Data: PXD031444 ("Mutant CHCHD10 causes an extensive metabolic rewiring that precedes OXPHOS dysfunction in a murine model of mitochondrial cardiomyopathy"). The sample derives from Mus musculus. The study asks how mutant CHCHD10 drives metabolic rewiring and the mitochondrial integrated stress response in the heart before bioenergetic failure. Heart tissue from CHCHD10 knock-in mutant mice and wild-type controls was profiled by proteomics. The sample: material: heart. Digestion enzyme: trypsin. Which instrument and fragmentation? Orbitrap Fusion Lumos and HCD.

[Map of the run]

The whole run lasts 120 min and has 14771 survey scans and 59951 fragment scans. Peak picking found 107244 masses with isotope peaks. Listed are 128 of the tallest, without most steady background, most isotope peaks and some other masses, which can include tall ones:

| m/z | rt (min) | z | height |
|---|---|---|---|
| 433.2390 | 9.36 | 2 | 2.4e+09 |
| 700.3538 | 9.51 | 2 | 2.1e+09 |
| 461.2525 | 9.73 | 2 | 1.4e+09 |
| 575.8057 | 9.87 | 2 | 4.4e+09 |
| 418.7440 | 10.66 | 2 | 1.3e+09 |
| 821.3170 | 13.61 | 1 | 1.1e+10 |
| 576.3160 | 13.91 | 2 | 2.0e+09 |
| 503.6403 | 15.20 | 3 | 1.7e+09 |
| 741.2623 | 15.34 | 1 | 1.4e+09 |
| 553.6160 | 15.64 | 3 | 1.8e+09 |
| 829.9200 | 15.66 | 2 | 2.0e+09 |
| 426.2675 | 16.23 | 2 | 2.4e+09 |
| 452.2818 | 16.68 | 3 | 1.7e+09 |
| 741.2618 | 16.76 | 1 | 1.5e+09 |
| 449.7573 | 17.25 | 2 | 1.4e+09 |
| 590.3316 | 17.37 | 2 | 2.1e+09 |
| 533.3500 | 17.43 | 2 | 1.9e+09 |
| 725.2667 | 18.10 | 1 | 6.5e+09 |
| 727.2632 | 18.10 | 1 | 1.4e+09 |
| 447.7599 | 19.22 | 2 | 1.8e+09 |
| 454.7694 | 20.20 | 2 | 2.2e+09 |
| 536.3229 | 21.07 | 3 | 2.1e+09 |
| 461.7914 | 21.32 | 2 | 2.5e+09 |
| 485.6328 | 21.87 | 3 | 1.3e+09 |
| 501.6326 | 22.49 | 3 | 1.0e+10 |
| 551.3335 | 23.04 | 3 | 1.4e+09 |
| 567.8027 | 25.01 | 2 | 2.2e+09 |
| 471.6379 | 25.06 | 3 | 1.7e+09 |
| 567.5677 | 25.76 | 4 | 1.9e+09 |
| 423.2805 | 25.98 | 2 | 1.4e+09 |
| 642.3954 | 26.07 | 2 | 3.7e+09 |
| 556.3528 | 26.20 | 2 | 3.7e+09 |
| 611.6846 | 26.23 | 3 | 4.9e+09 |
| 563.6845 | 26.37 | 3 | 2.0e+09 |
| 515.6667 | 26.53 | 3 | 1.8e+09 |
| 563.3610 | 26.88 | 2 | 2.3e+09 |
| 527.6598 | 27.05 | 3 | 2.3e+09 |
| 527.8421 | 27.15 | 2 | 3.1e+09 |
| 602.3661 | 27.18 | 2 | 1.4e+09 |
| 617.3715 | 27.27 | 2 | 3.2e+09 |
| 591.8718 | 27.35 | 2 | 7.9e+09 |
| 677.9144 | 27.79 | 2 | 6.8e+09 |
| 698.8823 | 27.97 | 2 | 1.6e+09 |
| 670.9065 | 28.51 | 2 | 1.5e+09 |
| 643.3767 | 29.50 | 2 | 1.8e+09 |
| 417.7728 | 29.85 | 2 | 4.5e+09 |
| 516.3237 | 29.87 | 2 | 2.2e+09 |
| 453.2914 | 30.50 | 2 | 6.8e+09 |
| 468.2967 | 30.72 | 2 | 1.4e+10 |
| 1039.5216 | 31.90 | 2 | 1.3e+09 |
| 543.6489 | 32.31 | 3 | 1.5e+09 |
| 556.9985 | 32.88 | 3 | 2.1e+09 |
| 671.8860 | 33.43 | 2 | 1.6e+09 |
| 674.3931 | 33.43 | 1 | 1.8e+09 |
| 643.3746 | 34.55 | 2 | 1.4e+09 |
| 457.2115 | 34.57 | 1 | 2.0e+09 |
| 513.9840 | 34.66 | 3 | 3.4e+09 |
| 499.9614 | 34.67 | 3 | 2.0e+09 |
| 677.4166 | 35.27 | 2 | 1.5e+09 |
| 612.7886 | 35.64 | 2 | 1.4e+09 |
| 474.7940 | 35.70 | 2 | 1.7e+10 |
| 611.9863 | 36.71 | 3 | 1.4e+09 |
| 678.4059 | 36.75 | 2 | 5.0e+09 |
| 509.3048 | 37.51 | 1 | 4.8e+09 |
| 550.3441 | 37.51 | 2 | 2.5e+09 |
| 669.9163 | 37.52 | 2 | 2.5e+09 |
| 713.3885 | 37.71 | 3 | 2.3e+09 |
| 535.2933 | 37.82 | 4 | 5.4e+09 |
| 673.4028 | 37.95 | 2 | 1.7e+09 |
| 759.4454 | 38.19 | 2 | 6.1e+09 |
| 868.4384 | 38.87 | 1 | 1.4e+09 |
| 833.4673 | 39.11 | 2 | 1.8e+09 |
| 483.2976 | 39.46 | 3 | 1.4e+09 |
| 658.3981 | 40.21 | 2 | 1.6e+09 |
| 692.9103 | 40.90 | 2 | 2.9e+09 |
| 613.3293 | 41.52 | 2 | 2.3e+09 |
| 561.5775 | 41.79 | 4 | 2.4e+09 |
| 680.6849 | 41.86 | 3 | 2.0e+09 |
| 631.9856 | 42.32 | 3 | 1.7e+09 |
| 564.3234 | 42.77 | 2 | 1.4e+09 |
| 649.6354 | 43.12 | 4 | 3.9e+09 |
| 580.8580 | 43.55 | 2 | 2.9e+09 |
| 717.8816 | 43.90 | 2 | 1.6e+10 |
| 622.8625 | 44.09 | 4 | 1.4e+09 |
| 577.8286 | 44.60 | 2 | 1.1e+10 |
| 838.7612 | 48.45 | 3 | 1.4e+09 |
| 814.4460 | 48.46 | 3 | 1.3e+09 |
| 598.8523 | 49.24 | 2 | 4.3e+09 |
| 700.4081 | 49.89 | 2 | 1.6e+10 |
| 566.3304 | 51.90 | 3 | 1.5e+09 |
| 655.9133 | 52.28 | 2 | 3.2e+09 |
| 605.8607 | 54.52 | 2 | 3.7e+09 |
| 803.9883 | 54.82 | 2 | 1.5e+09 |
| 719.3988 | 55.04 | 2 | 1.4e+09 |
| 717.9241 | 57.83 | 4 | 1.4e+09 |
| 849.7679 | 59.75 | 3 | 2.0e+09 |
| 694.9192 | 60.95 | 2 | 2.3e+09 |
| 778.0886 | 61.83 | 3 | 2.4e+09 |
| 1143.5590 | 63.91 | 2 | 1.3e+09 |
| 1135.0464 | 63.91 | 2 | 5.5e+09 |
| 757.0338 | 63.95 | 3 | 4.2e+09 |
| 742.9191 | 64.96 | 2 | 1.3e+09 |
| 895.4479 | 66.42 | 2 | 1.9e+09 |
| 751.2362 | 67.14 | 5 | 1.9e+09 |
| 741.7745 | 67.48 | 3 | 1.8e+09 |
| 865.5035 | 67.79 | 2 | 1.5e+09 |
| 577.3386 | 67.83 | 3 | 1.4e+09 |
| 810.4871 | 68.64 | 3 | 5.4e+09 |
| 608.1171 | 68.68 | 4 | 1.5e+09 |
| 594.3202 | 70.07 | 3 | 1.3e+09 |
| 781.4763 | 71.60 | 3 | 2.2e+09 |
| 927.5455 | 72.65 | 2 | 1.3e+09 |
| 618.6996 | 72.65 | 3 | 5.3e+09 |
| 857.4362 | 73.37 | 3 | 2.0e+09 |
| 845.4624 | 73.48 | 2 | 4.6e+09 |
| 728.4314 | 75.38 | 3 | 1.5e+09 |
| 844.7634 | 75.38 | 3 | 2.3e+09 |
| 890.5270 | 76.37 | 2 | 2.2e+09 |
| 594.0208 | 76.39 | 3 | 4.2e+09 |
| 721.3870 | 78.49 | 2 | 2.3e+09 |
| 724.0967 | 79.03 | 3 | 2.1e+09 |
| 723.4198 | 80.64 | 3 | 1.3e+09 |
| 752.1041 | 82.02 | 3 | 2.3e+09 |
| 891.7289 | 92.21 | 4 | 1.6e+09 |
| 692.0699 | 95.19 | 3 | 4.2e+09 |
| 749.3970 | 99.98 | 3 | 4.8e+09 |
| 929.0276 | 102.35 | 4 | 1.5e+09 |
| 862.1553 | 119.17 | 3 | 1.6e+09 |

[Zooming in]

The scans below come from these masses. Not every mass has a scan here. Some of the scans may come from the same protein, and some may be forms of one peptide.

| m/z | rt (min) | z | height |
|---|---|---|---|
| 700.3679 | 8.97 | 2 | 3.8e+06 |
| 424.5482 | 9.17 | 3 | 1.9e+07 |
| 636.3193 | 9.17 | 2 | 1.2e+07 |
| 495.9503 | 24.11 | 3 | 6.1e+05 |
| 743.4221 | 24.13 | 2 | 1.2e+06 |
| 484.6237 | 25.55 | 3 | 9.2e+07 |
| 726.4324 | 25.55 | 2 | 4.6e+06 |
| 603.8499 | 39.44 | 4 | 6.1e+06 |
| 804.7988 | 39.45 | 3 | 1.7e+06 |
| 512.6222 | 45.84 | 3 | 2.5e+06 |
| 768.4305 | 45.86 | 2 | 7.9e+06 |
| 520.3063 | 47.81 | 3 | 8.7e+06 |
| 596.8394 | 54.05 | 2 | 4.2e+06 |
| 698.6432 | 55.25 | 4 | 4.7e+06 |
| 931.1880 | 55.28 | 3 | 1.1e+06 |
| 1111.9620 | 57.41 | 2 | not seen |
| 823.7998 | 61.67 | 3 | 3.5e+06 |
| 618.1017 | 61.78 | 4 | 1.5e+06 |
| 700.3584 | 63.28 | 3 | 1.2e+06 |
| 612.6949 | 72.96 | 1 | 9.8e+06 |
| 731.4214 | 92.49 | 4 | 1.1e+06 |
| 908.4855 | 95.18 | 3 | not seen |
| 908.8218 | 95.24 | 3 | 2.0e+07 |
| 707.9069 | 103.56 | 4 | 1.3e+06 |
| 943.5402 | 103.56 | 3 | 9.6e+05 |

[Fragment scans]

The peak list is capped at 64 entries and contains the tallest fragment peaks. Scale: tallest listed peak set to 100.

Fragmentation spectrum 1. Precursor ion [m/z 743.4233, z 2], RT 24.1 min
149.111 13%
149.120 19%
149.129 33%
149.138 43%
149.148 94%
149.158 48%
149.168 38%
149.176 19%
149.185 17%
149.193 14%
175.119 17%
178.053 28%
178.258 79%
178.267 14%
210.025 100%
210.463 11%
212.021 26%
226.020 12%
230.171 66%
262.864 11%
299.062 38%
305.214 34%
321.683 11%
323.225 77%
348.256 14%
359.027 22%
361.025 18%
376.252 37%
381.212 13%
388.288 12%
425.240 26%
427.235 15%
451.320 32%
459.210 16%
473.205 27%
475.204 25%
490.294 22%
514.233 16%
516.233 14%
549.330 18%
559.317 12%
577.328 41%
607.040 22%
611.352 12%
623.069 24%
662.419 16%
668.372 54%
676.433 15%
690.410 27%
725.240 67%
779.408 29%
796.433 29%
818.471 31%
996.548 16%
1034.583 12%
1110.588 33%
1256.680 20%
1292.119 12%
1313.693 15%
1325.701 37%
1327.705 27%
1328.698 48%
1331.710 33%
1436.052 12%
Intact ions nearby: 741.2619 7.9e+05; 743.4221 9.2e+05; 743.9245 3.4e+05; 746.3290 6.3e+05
ID: [TMTpro]-ANSIQGC[Carbamidomethyl]K[TMTpro]
Confidence in the match: very high
Next best: nothing close
Protein: Coiled-coil domain-containing protein 25 (Ccdc25, Q78PG9)
Peak identities: 305.214 is whole tag; 348.256 is a1; 376.252 is b1; 451.320 is y1; 490.294 is b2; 549.330 is a3; 559.317 is b3-H2O; 577.328 is b3; 611.352 is y2; 662.419 is a4; 668.372 is y3; 690.410 is b4; 779.408 is y4-NH3; 796.433 is y4; 818.471 is b5; 996.548 is y6; 1110.588 is y7

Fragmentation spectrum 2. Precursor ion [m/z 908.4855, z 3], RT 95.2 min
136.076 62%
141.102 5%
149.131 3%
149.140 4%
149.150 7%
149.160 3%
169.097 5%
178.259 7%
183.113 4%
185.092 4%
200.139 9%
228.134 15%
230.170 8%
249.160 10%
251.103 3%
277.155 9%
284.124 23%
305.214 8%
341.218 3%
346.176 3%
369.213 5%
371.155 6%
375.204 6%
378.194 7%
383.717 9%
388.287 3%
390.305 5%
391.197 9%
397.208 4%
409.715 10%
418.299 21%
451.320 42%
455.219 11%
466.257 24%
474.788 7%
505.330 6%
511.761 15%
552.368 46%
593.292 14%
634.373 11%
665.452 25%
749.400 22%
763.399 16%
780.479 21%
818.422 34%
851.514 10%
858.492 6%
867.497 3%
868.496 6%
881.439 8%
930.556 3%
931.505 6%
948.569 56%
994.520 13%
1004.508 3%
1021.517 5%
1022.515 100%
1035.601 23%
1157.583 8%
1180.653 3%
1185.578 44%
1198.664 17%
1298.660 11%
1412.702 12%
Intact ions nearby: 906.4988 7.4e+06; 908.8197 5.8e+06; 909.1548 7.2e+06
ID: [TMTpro]-ISEDC[Carbamidomethyl]LYLNIYSPADLTK[TMTpro]
Confidence in the match: very high
Next best: nothing close
Protein: Carboxylesterase 1C (Ces1c, P23953)
Peak identities: 136.076 is imm(Y); 141.102 is int PA-CO; 169.097 is int PA; 185.092 is int SP; 200.139 is int LN-CO; 228.134 is int LN; 249.160 is int LY-CO; 251.103 is int YS; 277.155 is int LY; 284.124 is int PAD; 305.214 is whole tag; 341.218 is int LNI; 371.155 is int SPAD; 390.305 is a1; 391.197 is int YLN; 397.208 is int PADL; 418.299 is b1; 451.320 is y1; 474.788 is y6^2; 505.330 is b2; 552.368 is y2; 634.373 is b3; 665.452 is y3; 749.400 is b4; 780.479 is y4; 851.514 is y5; 930.556 is y6-H2O; 948.569 is y6; 994.520 is a6; 1004.508 is b6-H2O; 1022.515 is b6; 1035.601 is y7; 1157.583 is a7; 1180.653 is y8-H2O; 1185.578 is b7; 1198.664 is y8; 1298.660 is b8; 1412.702 is b9

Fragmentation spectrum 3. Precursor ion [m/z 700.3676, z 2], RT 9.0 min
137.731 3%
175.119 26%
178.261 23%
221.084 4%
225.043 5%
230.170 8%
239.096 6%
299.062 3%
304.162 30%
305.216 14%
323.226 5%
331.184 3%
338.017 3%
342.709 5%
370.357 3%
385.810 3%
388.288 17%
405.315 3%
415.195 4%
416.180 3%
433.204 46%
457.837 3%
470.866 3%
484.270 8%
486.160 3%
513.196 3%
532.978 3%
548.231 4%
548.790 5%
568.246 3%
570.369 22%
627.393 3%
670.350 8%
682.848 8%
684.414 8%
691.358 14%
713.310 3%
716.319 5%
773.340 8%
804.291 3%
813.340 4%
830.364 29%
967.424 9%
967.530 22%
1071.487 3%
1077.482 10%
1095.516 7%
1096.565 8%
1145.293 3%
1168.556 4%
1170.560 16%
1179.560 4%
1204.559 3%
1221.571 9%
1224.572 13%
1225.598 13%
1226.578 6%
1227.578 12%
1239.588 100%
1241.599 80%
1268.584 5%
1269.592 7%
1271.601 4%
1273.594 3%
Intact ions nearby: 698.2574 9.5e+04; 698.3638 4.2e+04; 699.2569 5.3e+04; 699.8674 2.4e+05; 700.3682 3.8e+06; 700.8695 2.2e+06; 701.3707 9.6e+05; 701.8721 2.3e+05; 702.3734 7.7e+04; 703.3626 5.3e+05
ID: [TMTpro]-KHGGPADEER
Confidence in the match: low
Next best: K[TMTpro]HGGPADEER, low
Protein: Superoxide dismutase [Cu-Zn] (Sod1, P08228)
Peak identities, taking the likeliest candidate: 175.119 is y1; 304.162 is y2; 305.216 is whole tag; 405.315 is a1; 415.195 is y3-H2O; 416.180 is y3-NH3; 433.204 is y3; 484.270 is b7^2; 548.231 is y4; 548.790 is b8^2; 570.369 is b2; 627.393 is b3; 684.414 is b4; 691.358 is precursor-H2O^2; 716.319 is y6; 773.340 is y7; 813.340 is y8-NH3; 830.364 is y8; 967.424 is y9; 967.530 is b7; 1096.565 is b8

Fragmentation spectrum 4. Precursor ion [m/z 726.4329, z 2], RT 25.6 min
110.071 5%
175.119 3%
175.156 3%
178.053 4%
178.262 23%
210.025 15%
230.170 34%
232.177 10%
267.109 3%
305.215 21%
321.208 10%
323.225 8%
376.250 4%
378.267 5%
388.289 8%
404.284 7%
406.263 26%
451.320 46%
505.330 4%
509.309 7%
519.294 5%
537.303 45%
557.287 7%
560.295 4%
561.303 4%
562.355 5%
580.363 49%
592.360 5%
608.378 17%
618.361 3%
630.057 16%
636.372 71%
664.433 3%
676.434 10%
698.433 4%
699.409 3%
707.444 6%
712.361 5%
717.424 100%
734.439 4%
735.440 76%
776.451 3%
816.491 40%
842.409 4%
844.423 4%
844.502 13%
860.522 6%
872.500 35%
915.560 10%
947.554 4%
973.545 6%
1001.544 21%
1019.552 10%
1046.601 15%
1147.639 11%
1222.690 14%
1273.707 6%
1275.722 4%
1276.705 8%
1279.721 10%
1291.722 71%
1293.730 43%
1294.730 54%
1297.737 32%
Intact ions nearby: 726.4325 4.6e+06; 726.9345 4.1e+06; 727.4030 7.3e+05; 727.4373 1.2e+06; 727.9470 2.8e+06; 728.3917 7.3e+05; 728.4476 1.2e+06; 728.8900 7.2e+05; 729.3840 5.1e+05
ID: [TMTpro]-TMVVHEK[TMTpro]
Confidence in the match: very high
Next best: nothing close
Protein: Superoxide dismutase [Cu-Zn] (Sod1, P08228)
Peak identities: 110.071 is imm(H); 267.109 is int HE; 305.215 is whole tag; 378.267 is a1; 406.263 is b1; 451.320 is y1; 509.309 is a2; 519.294 is b2-H2O; 537.303 is b2; 562.355 is y2-H2O; 580.363 is y2; 608.378 is a3; 618.361 is b3-H2O; 636.372 is b3; 699.409 is y3-H2O; 707.444 is a4; 717.424 is y3; 735.440 is b4; 816.491 is y4; 844.502 is a5; 872.500 is b5; 915.560 is y5; 973.545 is a6; 1001.544 is b6; 1046.601 is y6
Looks chimeric with: [TMTpro]-VTSPSPQK[TMTpro]/2 at m/z 726.44, with 505.330 is b2; 592.360 is b3; 676.434 is y3; 776.451 is b5; 860.522 is y5; 947.554 is y6

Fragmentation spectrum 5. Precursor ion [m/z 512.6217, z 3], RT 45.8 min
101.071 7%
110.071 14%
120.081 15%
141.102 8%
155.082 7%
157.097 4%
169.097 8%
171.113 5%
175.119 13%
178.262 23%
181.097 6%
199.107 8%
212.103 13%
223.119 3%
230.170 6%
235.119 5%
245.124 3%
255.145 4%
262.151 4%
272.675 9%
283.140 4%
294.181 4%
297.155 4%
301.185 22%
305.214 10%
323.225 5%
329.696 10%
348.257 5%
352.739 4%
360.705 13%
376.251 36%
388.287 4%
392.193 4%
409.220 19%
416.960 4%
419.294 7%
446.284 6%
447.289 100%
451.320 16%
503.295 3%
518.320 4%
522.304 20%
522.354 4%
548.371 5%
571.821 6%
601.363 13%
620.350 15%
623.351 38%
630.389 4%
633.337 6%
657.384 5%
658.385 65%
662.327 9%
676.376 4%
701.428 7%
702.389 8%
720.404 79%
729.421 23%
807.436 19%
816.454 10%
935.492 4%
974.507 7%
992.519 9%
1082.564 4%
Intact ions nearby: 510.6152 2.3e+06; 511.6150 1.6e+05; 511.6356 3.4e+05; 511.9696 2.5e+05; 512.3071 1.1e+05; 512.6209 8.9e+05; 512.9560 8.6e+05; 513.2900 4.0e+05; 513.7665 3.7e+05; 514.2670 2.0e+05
ID: [TMTpro]-AAPGGASPTIFSR
Confidence in the match: very high
Next best: nothing close
Protein: Adenosine 5'-monophosphoramidase HINT2 (Hint2, Q9D0S9)
Peak identities: 120.081 is imm(F); 141.102 is int AP-CO; 155.082 is int PG; 169.097 is int AP; 171.113 is int PT-CO; 175.119 is y1; 181.097 is int PT-H2O; 199.107 is int PT; 212.103 is int PGG; 245.124 is y2-NH3; 262.151 is y2; 283.140 is int APGG; 305.214 is whole tag; 348.257 is a1; 360.705 is y6^2; 376.251 is b1; 392.193 is y3-NH3; 409.220 is y3; 419.294 is a2; 447.289 is b2; 522.304 is y4; 601.363 is b4; 623.351 is y5; 630.389 is a5; 658.385 is b5; 701.428 is a6; 702.389 is y6-H2O; 720.404 is y6; 729.421 is b6; 807.436 is y7; 816.454 is b7; 935.492 is y9; 974.507 is y10-H2O; 992.519 is y10

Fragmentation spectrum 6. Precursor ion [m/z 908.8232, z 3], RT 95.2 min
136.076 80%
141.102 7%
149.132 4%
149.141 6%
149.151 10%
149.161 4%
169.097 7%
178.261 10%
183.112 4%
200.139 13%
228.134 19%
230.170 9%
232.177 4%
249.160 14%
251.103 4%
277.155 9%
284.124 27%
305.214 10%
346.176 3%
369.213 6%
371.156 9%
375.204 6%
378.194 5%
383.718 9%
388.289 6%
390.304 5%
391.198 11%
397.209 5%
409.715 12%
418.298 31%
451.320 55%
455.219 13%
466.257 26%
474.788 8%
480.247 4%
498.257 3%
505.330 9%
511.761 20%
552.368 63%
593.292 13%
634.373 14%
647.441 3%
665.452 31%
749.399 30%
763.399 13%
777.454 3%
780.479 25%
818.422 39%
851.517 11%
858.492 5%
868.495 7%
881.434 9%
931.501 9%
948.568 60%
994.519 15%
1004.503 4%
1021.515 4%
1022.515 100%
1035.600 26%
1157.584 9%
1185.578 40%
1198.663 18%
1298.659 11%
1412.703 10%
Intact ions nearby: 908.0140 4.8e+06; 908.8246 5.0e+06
ID: [TMTpro]-ISEDC[Carbamidomethyl]LYLNIYSPADLTK[TMTpro] at M+1
Confidence in the match: very high
Next best: nothing close
Protein: Carboxylesterase 1C (Ces1c, P23953)
Peak identities: 136.076 is imm(Y); 141.102 is int PA-CO; 169.097 is int PA; 200.139 is int LN-CO; 228.134 is int LN; 249.160 is int LY-CO; 251.103 is int YS; 277.155 is int LY; 284.124 is int PAD; 305.214 is whole tag; 371.156 is int SPAD; 390.304 is a1; 391.198 is int YLN; 397.209 is int PADL; 418.298 is b1; 451.320 is y1; 474.788 is y6^2; 498.257 is int PADLT; 505.330 is b2; 552.368 is y2; 634.373 is b3; 647.441 is y3-H2O; 665.452 is y3; 749.399 is b4; 780.479 is y4; 851.517 is y5; 948.568 is y6; 994.519 is a6; 1004.503 is b6-H2O; 1022.515 is b6; 1035.600 is y7; 1157.584 is a7; 1185.578 is b7; 1198.663 is y8; 1298.659 is b8; 1412.703 is b9

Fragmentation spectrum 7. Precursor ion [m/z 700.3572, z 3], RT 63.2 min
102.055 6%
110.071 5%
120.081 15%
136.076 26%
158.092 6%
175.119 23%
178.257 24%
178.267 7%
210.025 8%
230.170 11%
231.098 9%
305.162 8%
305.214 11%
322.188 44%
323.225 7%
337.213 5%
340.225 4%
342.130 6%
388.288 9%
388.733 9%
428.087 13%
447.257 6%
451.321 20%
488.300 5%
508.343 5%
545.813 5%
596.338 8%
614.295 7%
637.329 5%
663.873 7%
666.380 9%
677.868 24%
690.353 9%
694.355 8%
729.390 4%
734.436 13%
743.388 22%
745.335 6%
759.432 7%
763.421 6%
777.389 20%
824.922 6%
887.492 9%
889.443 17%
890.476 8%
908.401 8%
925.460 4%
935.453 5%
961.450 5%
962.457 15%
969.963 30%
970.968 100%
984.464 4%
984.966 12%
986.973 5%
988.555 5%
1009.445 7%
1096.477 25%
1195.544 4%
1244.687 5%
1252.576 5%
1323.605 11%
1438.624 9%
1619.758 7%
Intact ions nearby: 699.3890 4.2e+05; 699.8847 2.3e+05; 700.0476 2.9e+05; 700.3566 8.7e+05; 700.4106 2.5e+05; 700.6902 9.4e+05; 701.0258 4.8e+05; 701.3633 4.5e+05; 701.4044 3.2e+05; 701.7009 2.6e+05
ID: [TMTpro]-SLRDAGVSTYMYEFR
Confidence in the match: very high
Next best: nothing close
Protein: Carboxylesterase 1C (Ces1c, P23953)
Peak identities: 102.055 is imm(E); 120.081 is imm(F); 136.076 is imm(Y); 158.092 is y1-NH3; 175.119 is y1; 305.162 is y2-NH3; 305.214 is whole tag; 322.188 is y2; 388.733 is b4^2; 545.813 is b8^2; 596.338 is b9^2; 614.295 is y4; 677.868 is b10^2; 694.355 is precursor-H2O^3; 743.388 is b11^2; 745.335 is y5; 759.432 is b4-NH3; 824.922 is b12^2; 887.492 is b6-NH3; 889.443 is b13^2; 908.401 is y6; 1009.445 is y7; 1096.477 is y8; 1195.544 is y9; 1252.576 is y10; 1323.605 is y11; 1438.624 is y12

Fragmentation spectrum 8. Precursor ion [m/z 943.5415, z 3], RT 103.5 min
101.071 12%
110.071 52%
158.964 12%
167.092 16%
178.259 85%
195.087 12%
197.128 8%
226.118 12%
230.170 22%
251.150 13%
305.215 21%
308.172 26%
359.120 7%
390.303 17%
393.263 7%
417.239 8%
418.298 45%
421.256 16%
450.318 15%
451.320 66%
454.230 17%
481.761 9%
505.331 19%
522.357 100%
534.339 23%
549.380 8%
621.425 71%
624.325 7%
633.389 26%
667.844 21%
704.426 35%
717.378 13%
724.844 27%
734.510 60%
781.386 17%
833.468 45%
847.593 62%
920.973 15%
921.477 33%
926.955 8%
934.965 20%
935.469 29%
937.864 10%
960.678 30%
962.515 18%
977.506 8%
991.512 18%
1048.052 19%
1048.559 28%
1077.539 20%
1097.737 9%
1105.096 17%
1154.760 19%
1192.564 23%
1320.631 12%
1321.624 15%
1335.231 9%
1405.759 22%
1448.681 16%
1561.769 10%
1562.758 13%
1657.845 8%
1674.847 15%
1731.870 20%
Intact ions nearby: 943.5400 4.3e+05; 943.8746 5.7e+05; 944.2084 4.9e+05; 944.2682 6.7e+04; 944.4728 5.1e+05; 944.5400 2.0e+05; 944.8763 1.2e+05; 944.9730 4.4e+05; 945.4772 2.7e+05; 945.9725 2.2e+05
ID: [TMTpro]-ISQAEEDDQQLLGHLLLVAK[TMTpro]
Confidence in the match: very high
Next best: nothing close
Protein: Adenosine 5'-monophosphoramidase HINT2 (Hint2, Q9D0S9)
Peak identities: 101.071 is imm(Q); 110.071 is imm(H); 167.092 is int GH-CO; 195.087 is int GH; 251.150 is int HL; 305.215 is whole tag; 308.172 is int LGH; 359.120 is int DDQ; 390.303 is a1; 418.298 is b1; 421.256 is int LLGH; 451.320 is y1; 505.331 is b2; 522.357 is y2; 621.425 is y3; 633.389 is b3; 704.426 is b4; 734.510 is y4; 833.468 is b5; 847.593 is y5; 934.965 is b14^2; 935.469 is b14^2 iso1; 937.864 is precursor-NH3^3; 960.678 is y6; 962.515 is b6; 991.512 is b15^2; 1048.052 is b16^2; 1048.559 is b16^2 iso1; 1077.539 is b7; 1097.737 is y7; 1154.760 is y8; 1192.564 is b8; 1320.631 is b9; 1321.624 is b9 iso1; 1448.681 is b10; 1561.769 is b11; 1674.847 is b12; 1731.870 is b13

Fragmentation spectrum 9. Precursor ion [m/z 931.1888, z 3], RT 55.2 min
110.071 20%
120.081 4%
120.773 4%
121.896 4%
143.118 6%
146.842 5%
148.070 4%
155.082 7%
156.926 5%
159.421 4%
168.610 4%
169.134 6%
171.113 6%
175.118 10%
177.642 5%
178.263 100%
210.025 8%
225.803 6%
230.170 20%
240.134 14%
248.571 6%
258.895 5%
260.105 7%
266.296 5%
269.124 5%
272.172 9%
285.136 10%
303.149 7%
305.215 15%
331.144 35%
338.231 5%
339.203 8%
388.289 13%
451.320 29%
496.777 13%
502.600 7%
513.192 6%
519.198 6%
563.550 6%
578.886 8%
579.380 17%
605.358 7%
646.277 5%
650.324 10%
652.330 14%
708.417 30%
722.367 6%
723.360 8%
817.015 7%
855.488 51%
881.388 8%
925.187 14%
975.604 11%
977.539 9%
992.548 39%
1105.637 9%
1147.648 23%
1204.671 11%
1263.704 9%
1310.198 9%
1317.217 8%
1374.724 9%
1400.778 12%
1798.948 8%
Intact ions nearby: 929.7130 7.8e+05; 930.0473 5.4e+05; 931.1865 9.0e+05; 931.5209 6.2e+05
ID: AVC[Carbamidomethyl]VLK[TMTpro]GDGPVQGTIHFEQK[TMTpro]
Confidence in the match: very high
Next best: nothing close
Protein: Superoxide dismutase [Cu-Zn] (Sod1, P08228)
Peak identities: 110.071 is imm(H); 120.081 is imm(F); 143.118 is a2; 155.082 is int GP; 171.113 is b2; 260.105 is int VC[Carbamidomethyl]; 285.136 is int HF; 303.149 is a3; 305.215 is whole tag; 331.144 is b3; 451.320 is y1; 496.777 is y5^2; 579.380 is y2; 605.358 is int K[TMTpro]GD; 708.417 is y3; 855.488 is y4; 925.187 is precursor-H2O^3; 975.604 is b6; 992.548 is y5; 1105.637 is y6; 1147.648 is b8; 1204.671 is b9; 1263.704 is y8; 1374.724 is y9-NH3; 1400.778 is b11; 1798.948 is y14-H2O

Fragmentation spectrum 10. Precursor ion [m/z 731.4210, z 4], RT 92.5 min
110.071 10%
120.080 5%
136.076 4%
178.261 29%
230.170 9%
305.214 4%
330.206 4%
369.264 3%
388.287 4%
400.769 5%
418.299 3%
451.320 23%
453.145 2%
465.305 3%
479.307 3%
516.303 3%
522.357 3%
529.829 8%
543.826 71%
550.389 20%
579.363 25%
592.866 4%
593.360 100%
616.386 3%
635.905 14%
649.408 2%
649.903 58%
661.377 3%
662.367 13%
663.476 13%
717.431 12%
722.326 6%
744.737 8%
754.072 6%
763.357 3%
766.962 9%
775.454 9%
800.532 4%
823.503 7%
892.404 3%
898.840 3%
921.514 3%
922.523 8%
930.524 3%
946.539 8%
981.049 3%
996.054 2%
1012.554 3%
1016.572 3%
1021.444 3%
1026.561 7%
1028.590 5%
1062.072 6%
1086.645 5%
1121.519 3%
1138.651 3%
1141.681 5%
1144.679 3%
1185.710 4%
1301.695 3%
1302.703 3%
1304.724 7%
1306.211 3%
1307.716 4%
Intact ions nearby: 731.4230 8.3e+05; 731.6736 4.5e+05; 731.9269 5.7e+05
ID: [TMTpro]-IEDIPK[TMTpro]EVLMDC[Carbamidomethyl]AHLVK[TMTpro]
Confidence in the match: very high
Next best: nothing close
Protein: Coiled-coil domain-containing protein 25 (Ccdc25, Q78PG9)
Peak identities: 110.071 is imm(H); 305.214 is whole tag; 400.769 is y4^2; 418.299 is b1; 451.320 is y1; 516.303 is y6^2; 550.389 is y2; 662.367 is b3; 663.476 is y3; 717.431 is b7^2; 754.072 is b14^3; 766.962 is b8^2; 775.454 is b4; 800.532 is y4; 823.503 is b9^2; 946.539 is b11^2; 1026.561 is b12^2; 1062.072 is b13^2

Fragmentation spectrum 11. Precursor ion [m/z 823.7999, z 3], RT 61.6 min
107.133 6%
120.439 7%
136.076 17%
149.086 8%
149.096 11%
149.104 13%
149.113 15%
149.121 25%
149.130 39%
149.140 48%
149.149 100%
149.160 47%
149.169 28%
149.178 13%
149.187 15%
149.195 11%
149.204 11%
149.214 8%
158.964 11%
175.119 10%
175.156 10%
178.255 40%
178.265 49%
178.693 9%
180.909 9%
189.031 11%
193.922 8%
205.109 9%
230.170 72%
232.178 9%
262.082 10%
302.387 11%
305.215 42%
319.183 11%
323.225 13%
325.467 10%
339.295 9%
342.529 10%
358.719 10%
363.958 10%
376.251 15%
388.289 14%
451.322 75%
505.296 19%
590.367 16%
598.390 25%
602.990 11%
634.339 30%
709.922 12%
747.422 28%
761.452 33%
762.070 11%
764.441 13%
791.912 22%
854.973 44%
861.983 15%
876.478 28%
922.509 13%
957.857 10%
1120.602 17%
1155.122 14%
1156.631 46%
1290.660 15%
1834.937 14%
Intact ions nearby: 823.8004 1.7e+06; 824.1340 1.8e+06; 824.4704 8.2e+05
ID: [TMTpro]-AEELK[TMTpro]TQANDYFK[TMTpro]
Confidence in the match: very high
Next best: nothing close
Protein: Serine/threonine-protein phosphatase 5 (Ppp5c, Q60676)
Peak identities: 136.076 is imm(Y); 305.215 is whole tag; 376.251 is b1; 451.322 is y1; 505.296 is b2; 590.367 is b5^2; 598.390 is y2; 634.339 is b3; 747.422 is b4; 761.452 is y3; 854.973 is b10^2; 861.983 is y9^2; 876.478 is y4; 1290.660 is y8

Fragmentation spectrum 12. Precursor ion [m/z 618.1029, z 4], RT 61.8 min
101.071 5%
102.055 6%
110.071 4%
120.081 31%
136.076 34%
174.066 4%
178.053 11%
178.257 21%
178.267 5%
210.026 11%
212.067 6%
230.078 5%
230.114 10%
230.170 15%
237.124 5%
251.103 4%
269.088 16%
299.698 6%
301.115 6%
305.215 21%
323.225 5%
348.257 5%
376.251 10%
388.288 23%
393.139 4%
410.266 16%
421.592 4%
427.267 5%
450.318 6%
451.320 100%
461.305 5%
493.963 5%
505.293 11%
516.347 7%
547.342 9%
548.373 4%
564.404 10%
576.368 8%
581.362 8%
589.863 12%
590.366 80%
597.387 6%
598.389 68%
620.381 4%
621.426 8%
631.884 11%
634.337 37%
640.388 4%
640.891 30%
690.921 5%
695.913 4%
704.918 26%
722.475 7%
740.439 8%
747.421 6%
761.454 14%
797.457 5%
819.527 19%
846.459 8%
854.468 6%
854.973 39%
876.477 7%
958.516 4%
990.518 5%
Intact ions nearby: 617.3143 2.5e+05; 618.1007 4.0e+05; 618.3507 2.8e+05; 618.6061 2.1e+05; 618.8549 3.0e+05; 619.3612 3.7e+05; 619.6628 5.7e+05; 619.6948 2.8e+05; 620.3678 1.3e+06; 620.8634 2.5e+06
Same neutral mass as scan 11, at another charge and at about the same time. Shared peaks include that scan's b3, b4, b5^2, b10^2, y1, y2, y3 and y4.
ID: [TMTpro]-AEELK[TMTpro]TQANDYFK[TMTpro]
Confidence in the match: very high
Next best: nothing close
Protein: Serine/threonine-protein phosphatase 5 (Ppp5c, Q60676)
Peak identities: 101.071 is imm(Q); 102.055 is imm(E); 120.081 is imm(F); 136.076 is imm(Y); 230.078 is int ND; 230.114 is int TQ; 299.698 is y2^2; 301.115 is int AND; 305.215 is whole tag; 348.257 is a1; 376.251 is b1; 393.139 is int NDY; 451.320 is y1; 505.293 is b2; 581.362 is y2-NH3; 590.366 is b5^2; 598.389 is y2; 631.884 is b6-H2O^2; 634.337 is b3; 640.891 is b6^2; 695.913 is b7-H2O^2; 704.918 is b7^2; 740.439 is b8^2; 747.421 is b4; 761.454 is y3; 797.457 is b9^2; 846.459 is b10-NH3^2; 854.973 is b10^2; 876.477 is y4; 990.518 is y5

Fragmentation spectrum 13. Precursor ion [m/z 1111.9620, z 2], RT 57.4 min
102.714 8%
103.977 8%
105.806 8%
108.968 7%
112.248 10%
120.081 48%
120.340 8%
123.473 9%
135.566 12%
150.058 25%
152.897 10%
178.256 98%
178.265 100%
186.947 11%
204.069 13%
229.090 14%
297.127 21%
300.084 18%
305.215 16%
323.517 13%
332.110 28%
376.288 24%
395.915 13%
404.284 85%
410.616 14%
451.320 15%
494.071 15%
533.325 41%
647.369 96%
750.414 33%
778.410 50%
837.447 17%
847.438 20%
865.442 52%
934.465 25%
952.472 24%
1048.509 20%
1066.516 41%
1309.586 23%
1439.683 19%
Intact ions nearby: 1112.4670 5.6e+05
ID: [TMTpro]-VENMSSNQDGNDSDEFM
Confidence in the match: very high
Next best: nothing close
Protein: Coiled-coil domain-containing protein 25 (Ccdc25, Q78PG9)
Peak identities: 120.081 is imm(F); 150.058 is y1; 297.127 is y2; 305.215 is whole tag; 332.110 is int SDE; 376.288 is a1; 404.284 is b1; 533.325 is b2; 647.369 is b3; 750.414 is a4; 778.410 is b4; 837.447 is a5; 847.438 is b5-H2O; 865.442 is b5; 934.465 is b6-H2O; 952.472 is b6; 1048.509 is b7-H2O; 1066.516 is b7

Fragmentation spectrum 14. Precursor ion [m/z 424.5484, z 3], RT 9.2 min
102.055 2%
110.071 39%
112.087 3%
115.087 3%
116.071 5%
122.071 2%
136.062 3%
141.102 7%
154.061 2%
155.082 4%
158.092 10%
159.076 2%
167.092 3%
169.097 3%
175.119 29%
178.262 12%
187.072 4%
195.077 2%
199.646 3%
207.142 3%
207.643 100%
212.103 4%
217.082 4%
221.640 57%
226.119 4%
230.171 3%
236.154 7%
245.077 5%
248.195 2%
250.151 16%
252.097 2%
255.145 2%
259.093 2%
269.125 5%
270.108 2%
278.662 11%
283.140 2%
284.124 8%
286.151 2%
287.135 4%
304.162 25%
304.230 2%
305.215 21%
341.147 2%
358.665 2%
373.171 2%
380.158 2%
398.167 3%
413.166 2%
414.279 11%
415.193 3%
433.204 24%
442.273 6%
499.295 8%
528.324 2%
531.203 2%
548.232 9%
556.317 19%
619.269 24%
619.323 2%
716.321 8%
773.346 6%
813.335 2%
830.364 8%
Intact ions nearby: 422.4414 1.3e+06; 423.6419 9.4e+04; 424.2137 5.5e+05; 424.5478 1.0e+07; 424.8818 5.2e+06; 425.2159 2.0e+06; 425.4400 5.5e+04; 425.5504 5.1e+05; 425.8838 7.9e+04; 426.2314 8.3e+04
ID: [TMTpro]-HGGPADEER
Confidence in the match: very high
Next best: nothing close
Protein: Superoxide dismutase [Cu-Zn] (Sod1, P08228)
Peak identities: 102.055 is imm(E); 110.071 is imm(H); 112.087 is imm(R-NH3); 141.102 is int PA-CO; 155.082 is int GP; 158.092 is y1-NH3; 159.076 is int AD-CO; 169.097 is int PA; 175.119 is y1; 187.072 is int AD; 212.103 is int GGP; 217.082 is int DE-CO; 221.640 is b1^2; 226.119 is int GPA; 245.077 is int DE; 250.151 is b2^2; 259.093 is int EE; 278.662 is b3^2; 283.140 is int GGPA; 284.124 is int PAD; 286.151 is y2-H2O; 287.135 is y2-NH3; 304.162 is y2; 305.215 is whole tag; 341.147 is int GPAD; 358.665 is y6^2; 413.166 is int PADE; 414.279 is a1; 415.193 is y3-H2O; 433.204 is y3; 442.273 is b1; 499.295 is b2; 528.324 is a3; 531.203 is y4-NH3; 548.232 is y4; 556.317 is b3; 619.269 is y5; 716.321 is y6; 773.346 is y7; 813.335 is y8-NH3; 830.364 is y8

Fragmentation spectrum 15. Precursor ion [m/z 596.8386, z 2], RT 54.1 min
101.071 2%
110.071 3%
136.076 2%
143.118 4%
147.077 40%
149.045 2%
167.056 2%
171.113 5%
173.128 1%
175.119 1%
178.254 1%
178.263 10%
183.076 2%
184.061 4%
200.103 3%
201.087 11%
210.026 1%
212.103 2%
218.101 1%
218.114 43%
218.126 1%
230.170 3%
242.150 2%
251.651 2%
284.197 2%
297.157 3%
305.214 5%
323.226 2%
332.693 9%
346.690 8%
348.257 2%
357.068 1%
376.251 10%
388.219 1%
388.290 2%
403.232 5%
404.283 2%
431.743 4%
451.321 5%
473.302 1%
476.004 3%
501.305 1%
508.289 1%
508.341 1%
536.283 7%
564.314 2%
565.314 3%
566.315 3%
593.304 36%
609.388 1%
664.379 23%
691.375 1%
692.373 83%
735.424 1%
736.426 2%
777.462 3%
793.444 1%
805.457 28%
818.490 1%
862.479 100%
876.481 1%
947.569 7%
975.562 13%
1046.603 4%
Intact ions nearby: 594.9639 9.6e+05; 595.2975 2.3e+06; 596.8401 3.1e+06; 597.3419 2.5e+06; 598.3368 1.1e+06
ID: [TMTpro]-AC[Carbamidomethyl]GVIGIAQ
Confidence in the match: very high
Next best: nothing close
Protein: Superoxide dismutase [Cu-Zn] (Sod1, P08228)
Peak identities: 101.071 is imm(Q); 143.118 is int IG-CO; 147.077 is y1; 171.113 is int IG; 200.103 is y2-H2O; 201.087 is y2-NH3; 218.114 is y2; 242.150 is int GIA; 284.197 is int IGI; 305.214 is whole tag; 348.257 is a1; 376.251 is b1; 388.219 is y4; 501.305 is y5; 508.289 is a2; 536.283 is b2; 565.314 is a3; 593.304 is b3; 664.379 is a4; 692.373 is b4; 777.462 is a5; 805.457 is b5; 862.479 is b6; 947.569 is a7; 975.562 is b7; 1046.603 is b8

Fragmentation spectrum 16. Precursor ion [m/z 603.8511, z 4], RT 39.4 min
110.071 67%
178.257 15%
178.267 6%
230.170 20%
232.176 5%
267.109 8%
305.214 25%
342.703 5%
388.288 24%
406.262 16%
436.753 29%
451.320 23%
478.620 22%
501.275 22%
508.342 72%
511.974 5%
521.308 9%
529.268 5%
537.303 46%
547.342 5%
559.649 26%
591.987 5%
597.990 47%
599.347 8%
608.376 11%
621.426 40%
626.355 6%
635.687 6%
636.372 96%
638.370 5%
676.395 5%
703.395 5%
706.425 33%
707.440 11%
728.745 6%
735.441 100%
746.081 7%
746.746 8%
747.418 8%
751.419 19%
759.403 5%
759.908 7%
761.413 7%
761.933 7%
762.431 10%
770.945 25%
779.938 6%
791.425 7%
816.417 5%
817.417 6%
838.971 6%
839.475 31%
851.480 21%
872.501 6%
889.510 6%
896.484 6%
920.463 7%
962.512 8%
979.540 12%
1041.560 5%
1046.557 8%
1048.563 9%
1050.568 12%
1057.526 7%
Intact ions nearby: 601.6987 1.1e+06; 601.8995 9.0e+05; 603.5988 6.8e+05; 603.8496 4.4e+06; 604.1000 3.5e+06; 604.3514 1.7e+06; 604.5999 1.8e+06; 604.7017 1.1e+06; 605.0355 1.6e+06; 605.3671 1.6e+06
Relative to scan 4, the neutral mass is about 960.52 Da heavier. The peaks in common include that scan's b1, b2, b3, b4, b5 and y1.
ID: [TMTpro]-TMVVHEK[TMTpro]QDDLGK[TMTpro]
Confidence in the match: very high
Next best: nothing close
Protein: Superoxide dismutase [Cu-Zn] (Sod1, P08228)
Peak identities: 110.071 is imm(H); 267.109 is int HE; 305.214 is whole tag; 406.262 is b1; 436.753 is b5^2; 451.320 is y1; 478.620 is b7^3; 501.275 is b6^2; 508.342 is y2; 521.308 is b8^3; 537.303 is b2; 559.649 is b9^3; 597.990 is b10^3; 599.347 is precursor-H2O^4; 608.376 is a3; 621.426 is y3; 635.687 is b11^3; 636.372 is b3; 676.395 is int K[TMTpro]QD; 706.425 is y7^2; 707.440 is a4; 735.441 is b4; 761.933 is y8-H2O^2; 762.431 is y8-NH3^2; 770.945 is y8^2; 791.425 is int K[TMTpro]QDD; 838.971 is b9^2; 839.475 is y9^2; 851.480 is y5; 872.501 is b5; 896.484 is b10^2; 962.512 is y6-NH3; 979.540 is y6

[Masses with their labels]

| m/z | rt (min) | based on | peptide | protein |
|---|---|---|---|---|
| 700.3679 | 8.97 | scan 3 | [TMTpro]-KHGGPADEER (site uncertain) | Sod1 |
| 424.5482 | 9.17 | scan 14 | [TMTpro]-HGGPADEER | Sod1 |
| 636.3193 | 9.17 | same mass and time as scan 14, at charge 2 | [TMTpro]-HGGPADEER | Sod1 |
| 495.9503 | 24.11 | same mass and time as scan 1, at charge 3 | [TMTpro]-ANSIQGC[Carbamidomethyl]K[TMTpro] | Ccdc25 |
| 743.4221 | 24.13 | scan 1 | [TMTpro]-ANSIQGC[Carbamidomethyl]K[TMTpro] | Ccdc25 |
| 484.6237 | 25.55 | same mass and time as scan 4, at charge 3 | [TMTpro]-TMVVHEK[TMTpro] | Sod1 |
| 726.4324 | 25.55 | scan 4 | [TMTpro]-TMVVHEK[TMTpro] | Sod1 |
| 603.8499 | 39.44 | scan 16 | [TMTpro]-TMVVHEK[TMTpro]QDDLGK[TMTpro] | Sod1 |
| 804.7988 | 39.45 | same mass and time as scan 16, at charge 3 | [TMTpro]-TMVVHEK[TMTpro]QDDLGK[TMTpro] | Sod1 |
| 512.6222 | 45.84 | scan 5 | [TMTpro]-AAPGGASPTIFSR | Hint2 |
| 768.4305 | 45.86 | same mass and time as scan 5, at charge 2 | [TMTpro]-AAPGGASPTIFSR | Hint2 |
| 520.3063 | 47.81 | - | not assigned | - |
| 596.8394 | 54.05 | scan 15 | [TMTpro]-AC[Carbamidomethyl]GVIGIAQ | Sod1 |
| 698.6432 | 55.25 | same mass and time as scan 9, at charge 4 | AVC[Carbamidomethyl]VLK[TMTpro]GDGPVQGTIHFEQK[TMTpro] | Sod1 |
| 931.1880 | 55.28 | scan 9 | AVC[Carbamidomethyl]VLK[TMTpro]GDGPVQGTIHFEQK[TMTpro] | Sod1 |
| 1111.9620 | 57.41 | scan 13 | [TMTpro]-VENMSSNQDGNDSDEFM | Ccdc25 |
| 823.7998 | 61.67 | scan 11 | [TMTpro]-AEELK[TMTpro]TQANDYFK[TMTpro] | Ppp5c |
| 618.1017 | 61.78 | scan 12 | [TMTpro]-AEELK[TMTpro]TQANDYFK[TMTpro] | Ppp5c |
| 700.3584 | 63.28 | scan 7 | [TMTpro]-SLRDAGVSTYMYEFR | Ces1c |
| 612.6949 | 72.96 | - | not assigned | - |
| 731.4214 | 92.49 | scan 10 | [TMTpro]-IEDIPK[TMTpro]EVLMDC[Carbamidomethyl]AHLVK[TMTpro] | Ccdc25 |
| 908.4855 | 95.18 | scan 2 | [TMTpro]-ISEDC[Carbamidomethyl]LYLNIYSPADLTK[TMTpro] | Ces1c |
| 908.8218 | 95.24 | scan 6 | [TMTpro]-ISEDC[Carbamidomethyl]LYLNIYSPADLTK[TMTpro] at M+1 | Ces1c |
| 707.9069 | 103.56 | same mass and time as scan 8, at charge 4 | [TMTpro]-ISQAEEDDQQLLGHLLLVAK[TMTpro] | Hint2 |
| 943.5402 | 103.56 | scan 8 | [TMTpro]-ISQAEEDDQQLLGHLLLVAK[TMTpro] | Hint2 |

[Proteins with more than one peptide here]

- Scans 1, 10 and 13: 3 peptides of Coiled-coil domain-containing protein 25 (Ccdc25, Q78PG9). These scans cover residues 60-84 and 192-208 of its 208 residues.
- Scans 2, 6 and 7: 2 peptides of Carboxylesterase 1C (Ces1c, P23953). These scans cover residues 112-129 and 423-437 of its 554 residues.
- Scans 3, 4, 9, 14, 15 and 16: 6 peptides of Superoxide dismutase [Cu-Zn] (Sod1, P08228). These scans cover residues 5-24, 71-80, 117-129 and 146-154 of its 154 residues.
- Scans 5 and 8: 2 peptides of Adenosine 5'-monophosphoramidase HINT2 (Hint2, Q9D0S9). These scans cover residues 46-58 and 100-119 of its 163 residues.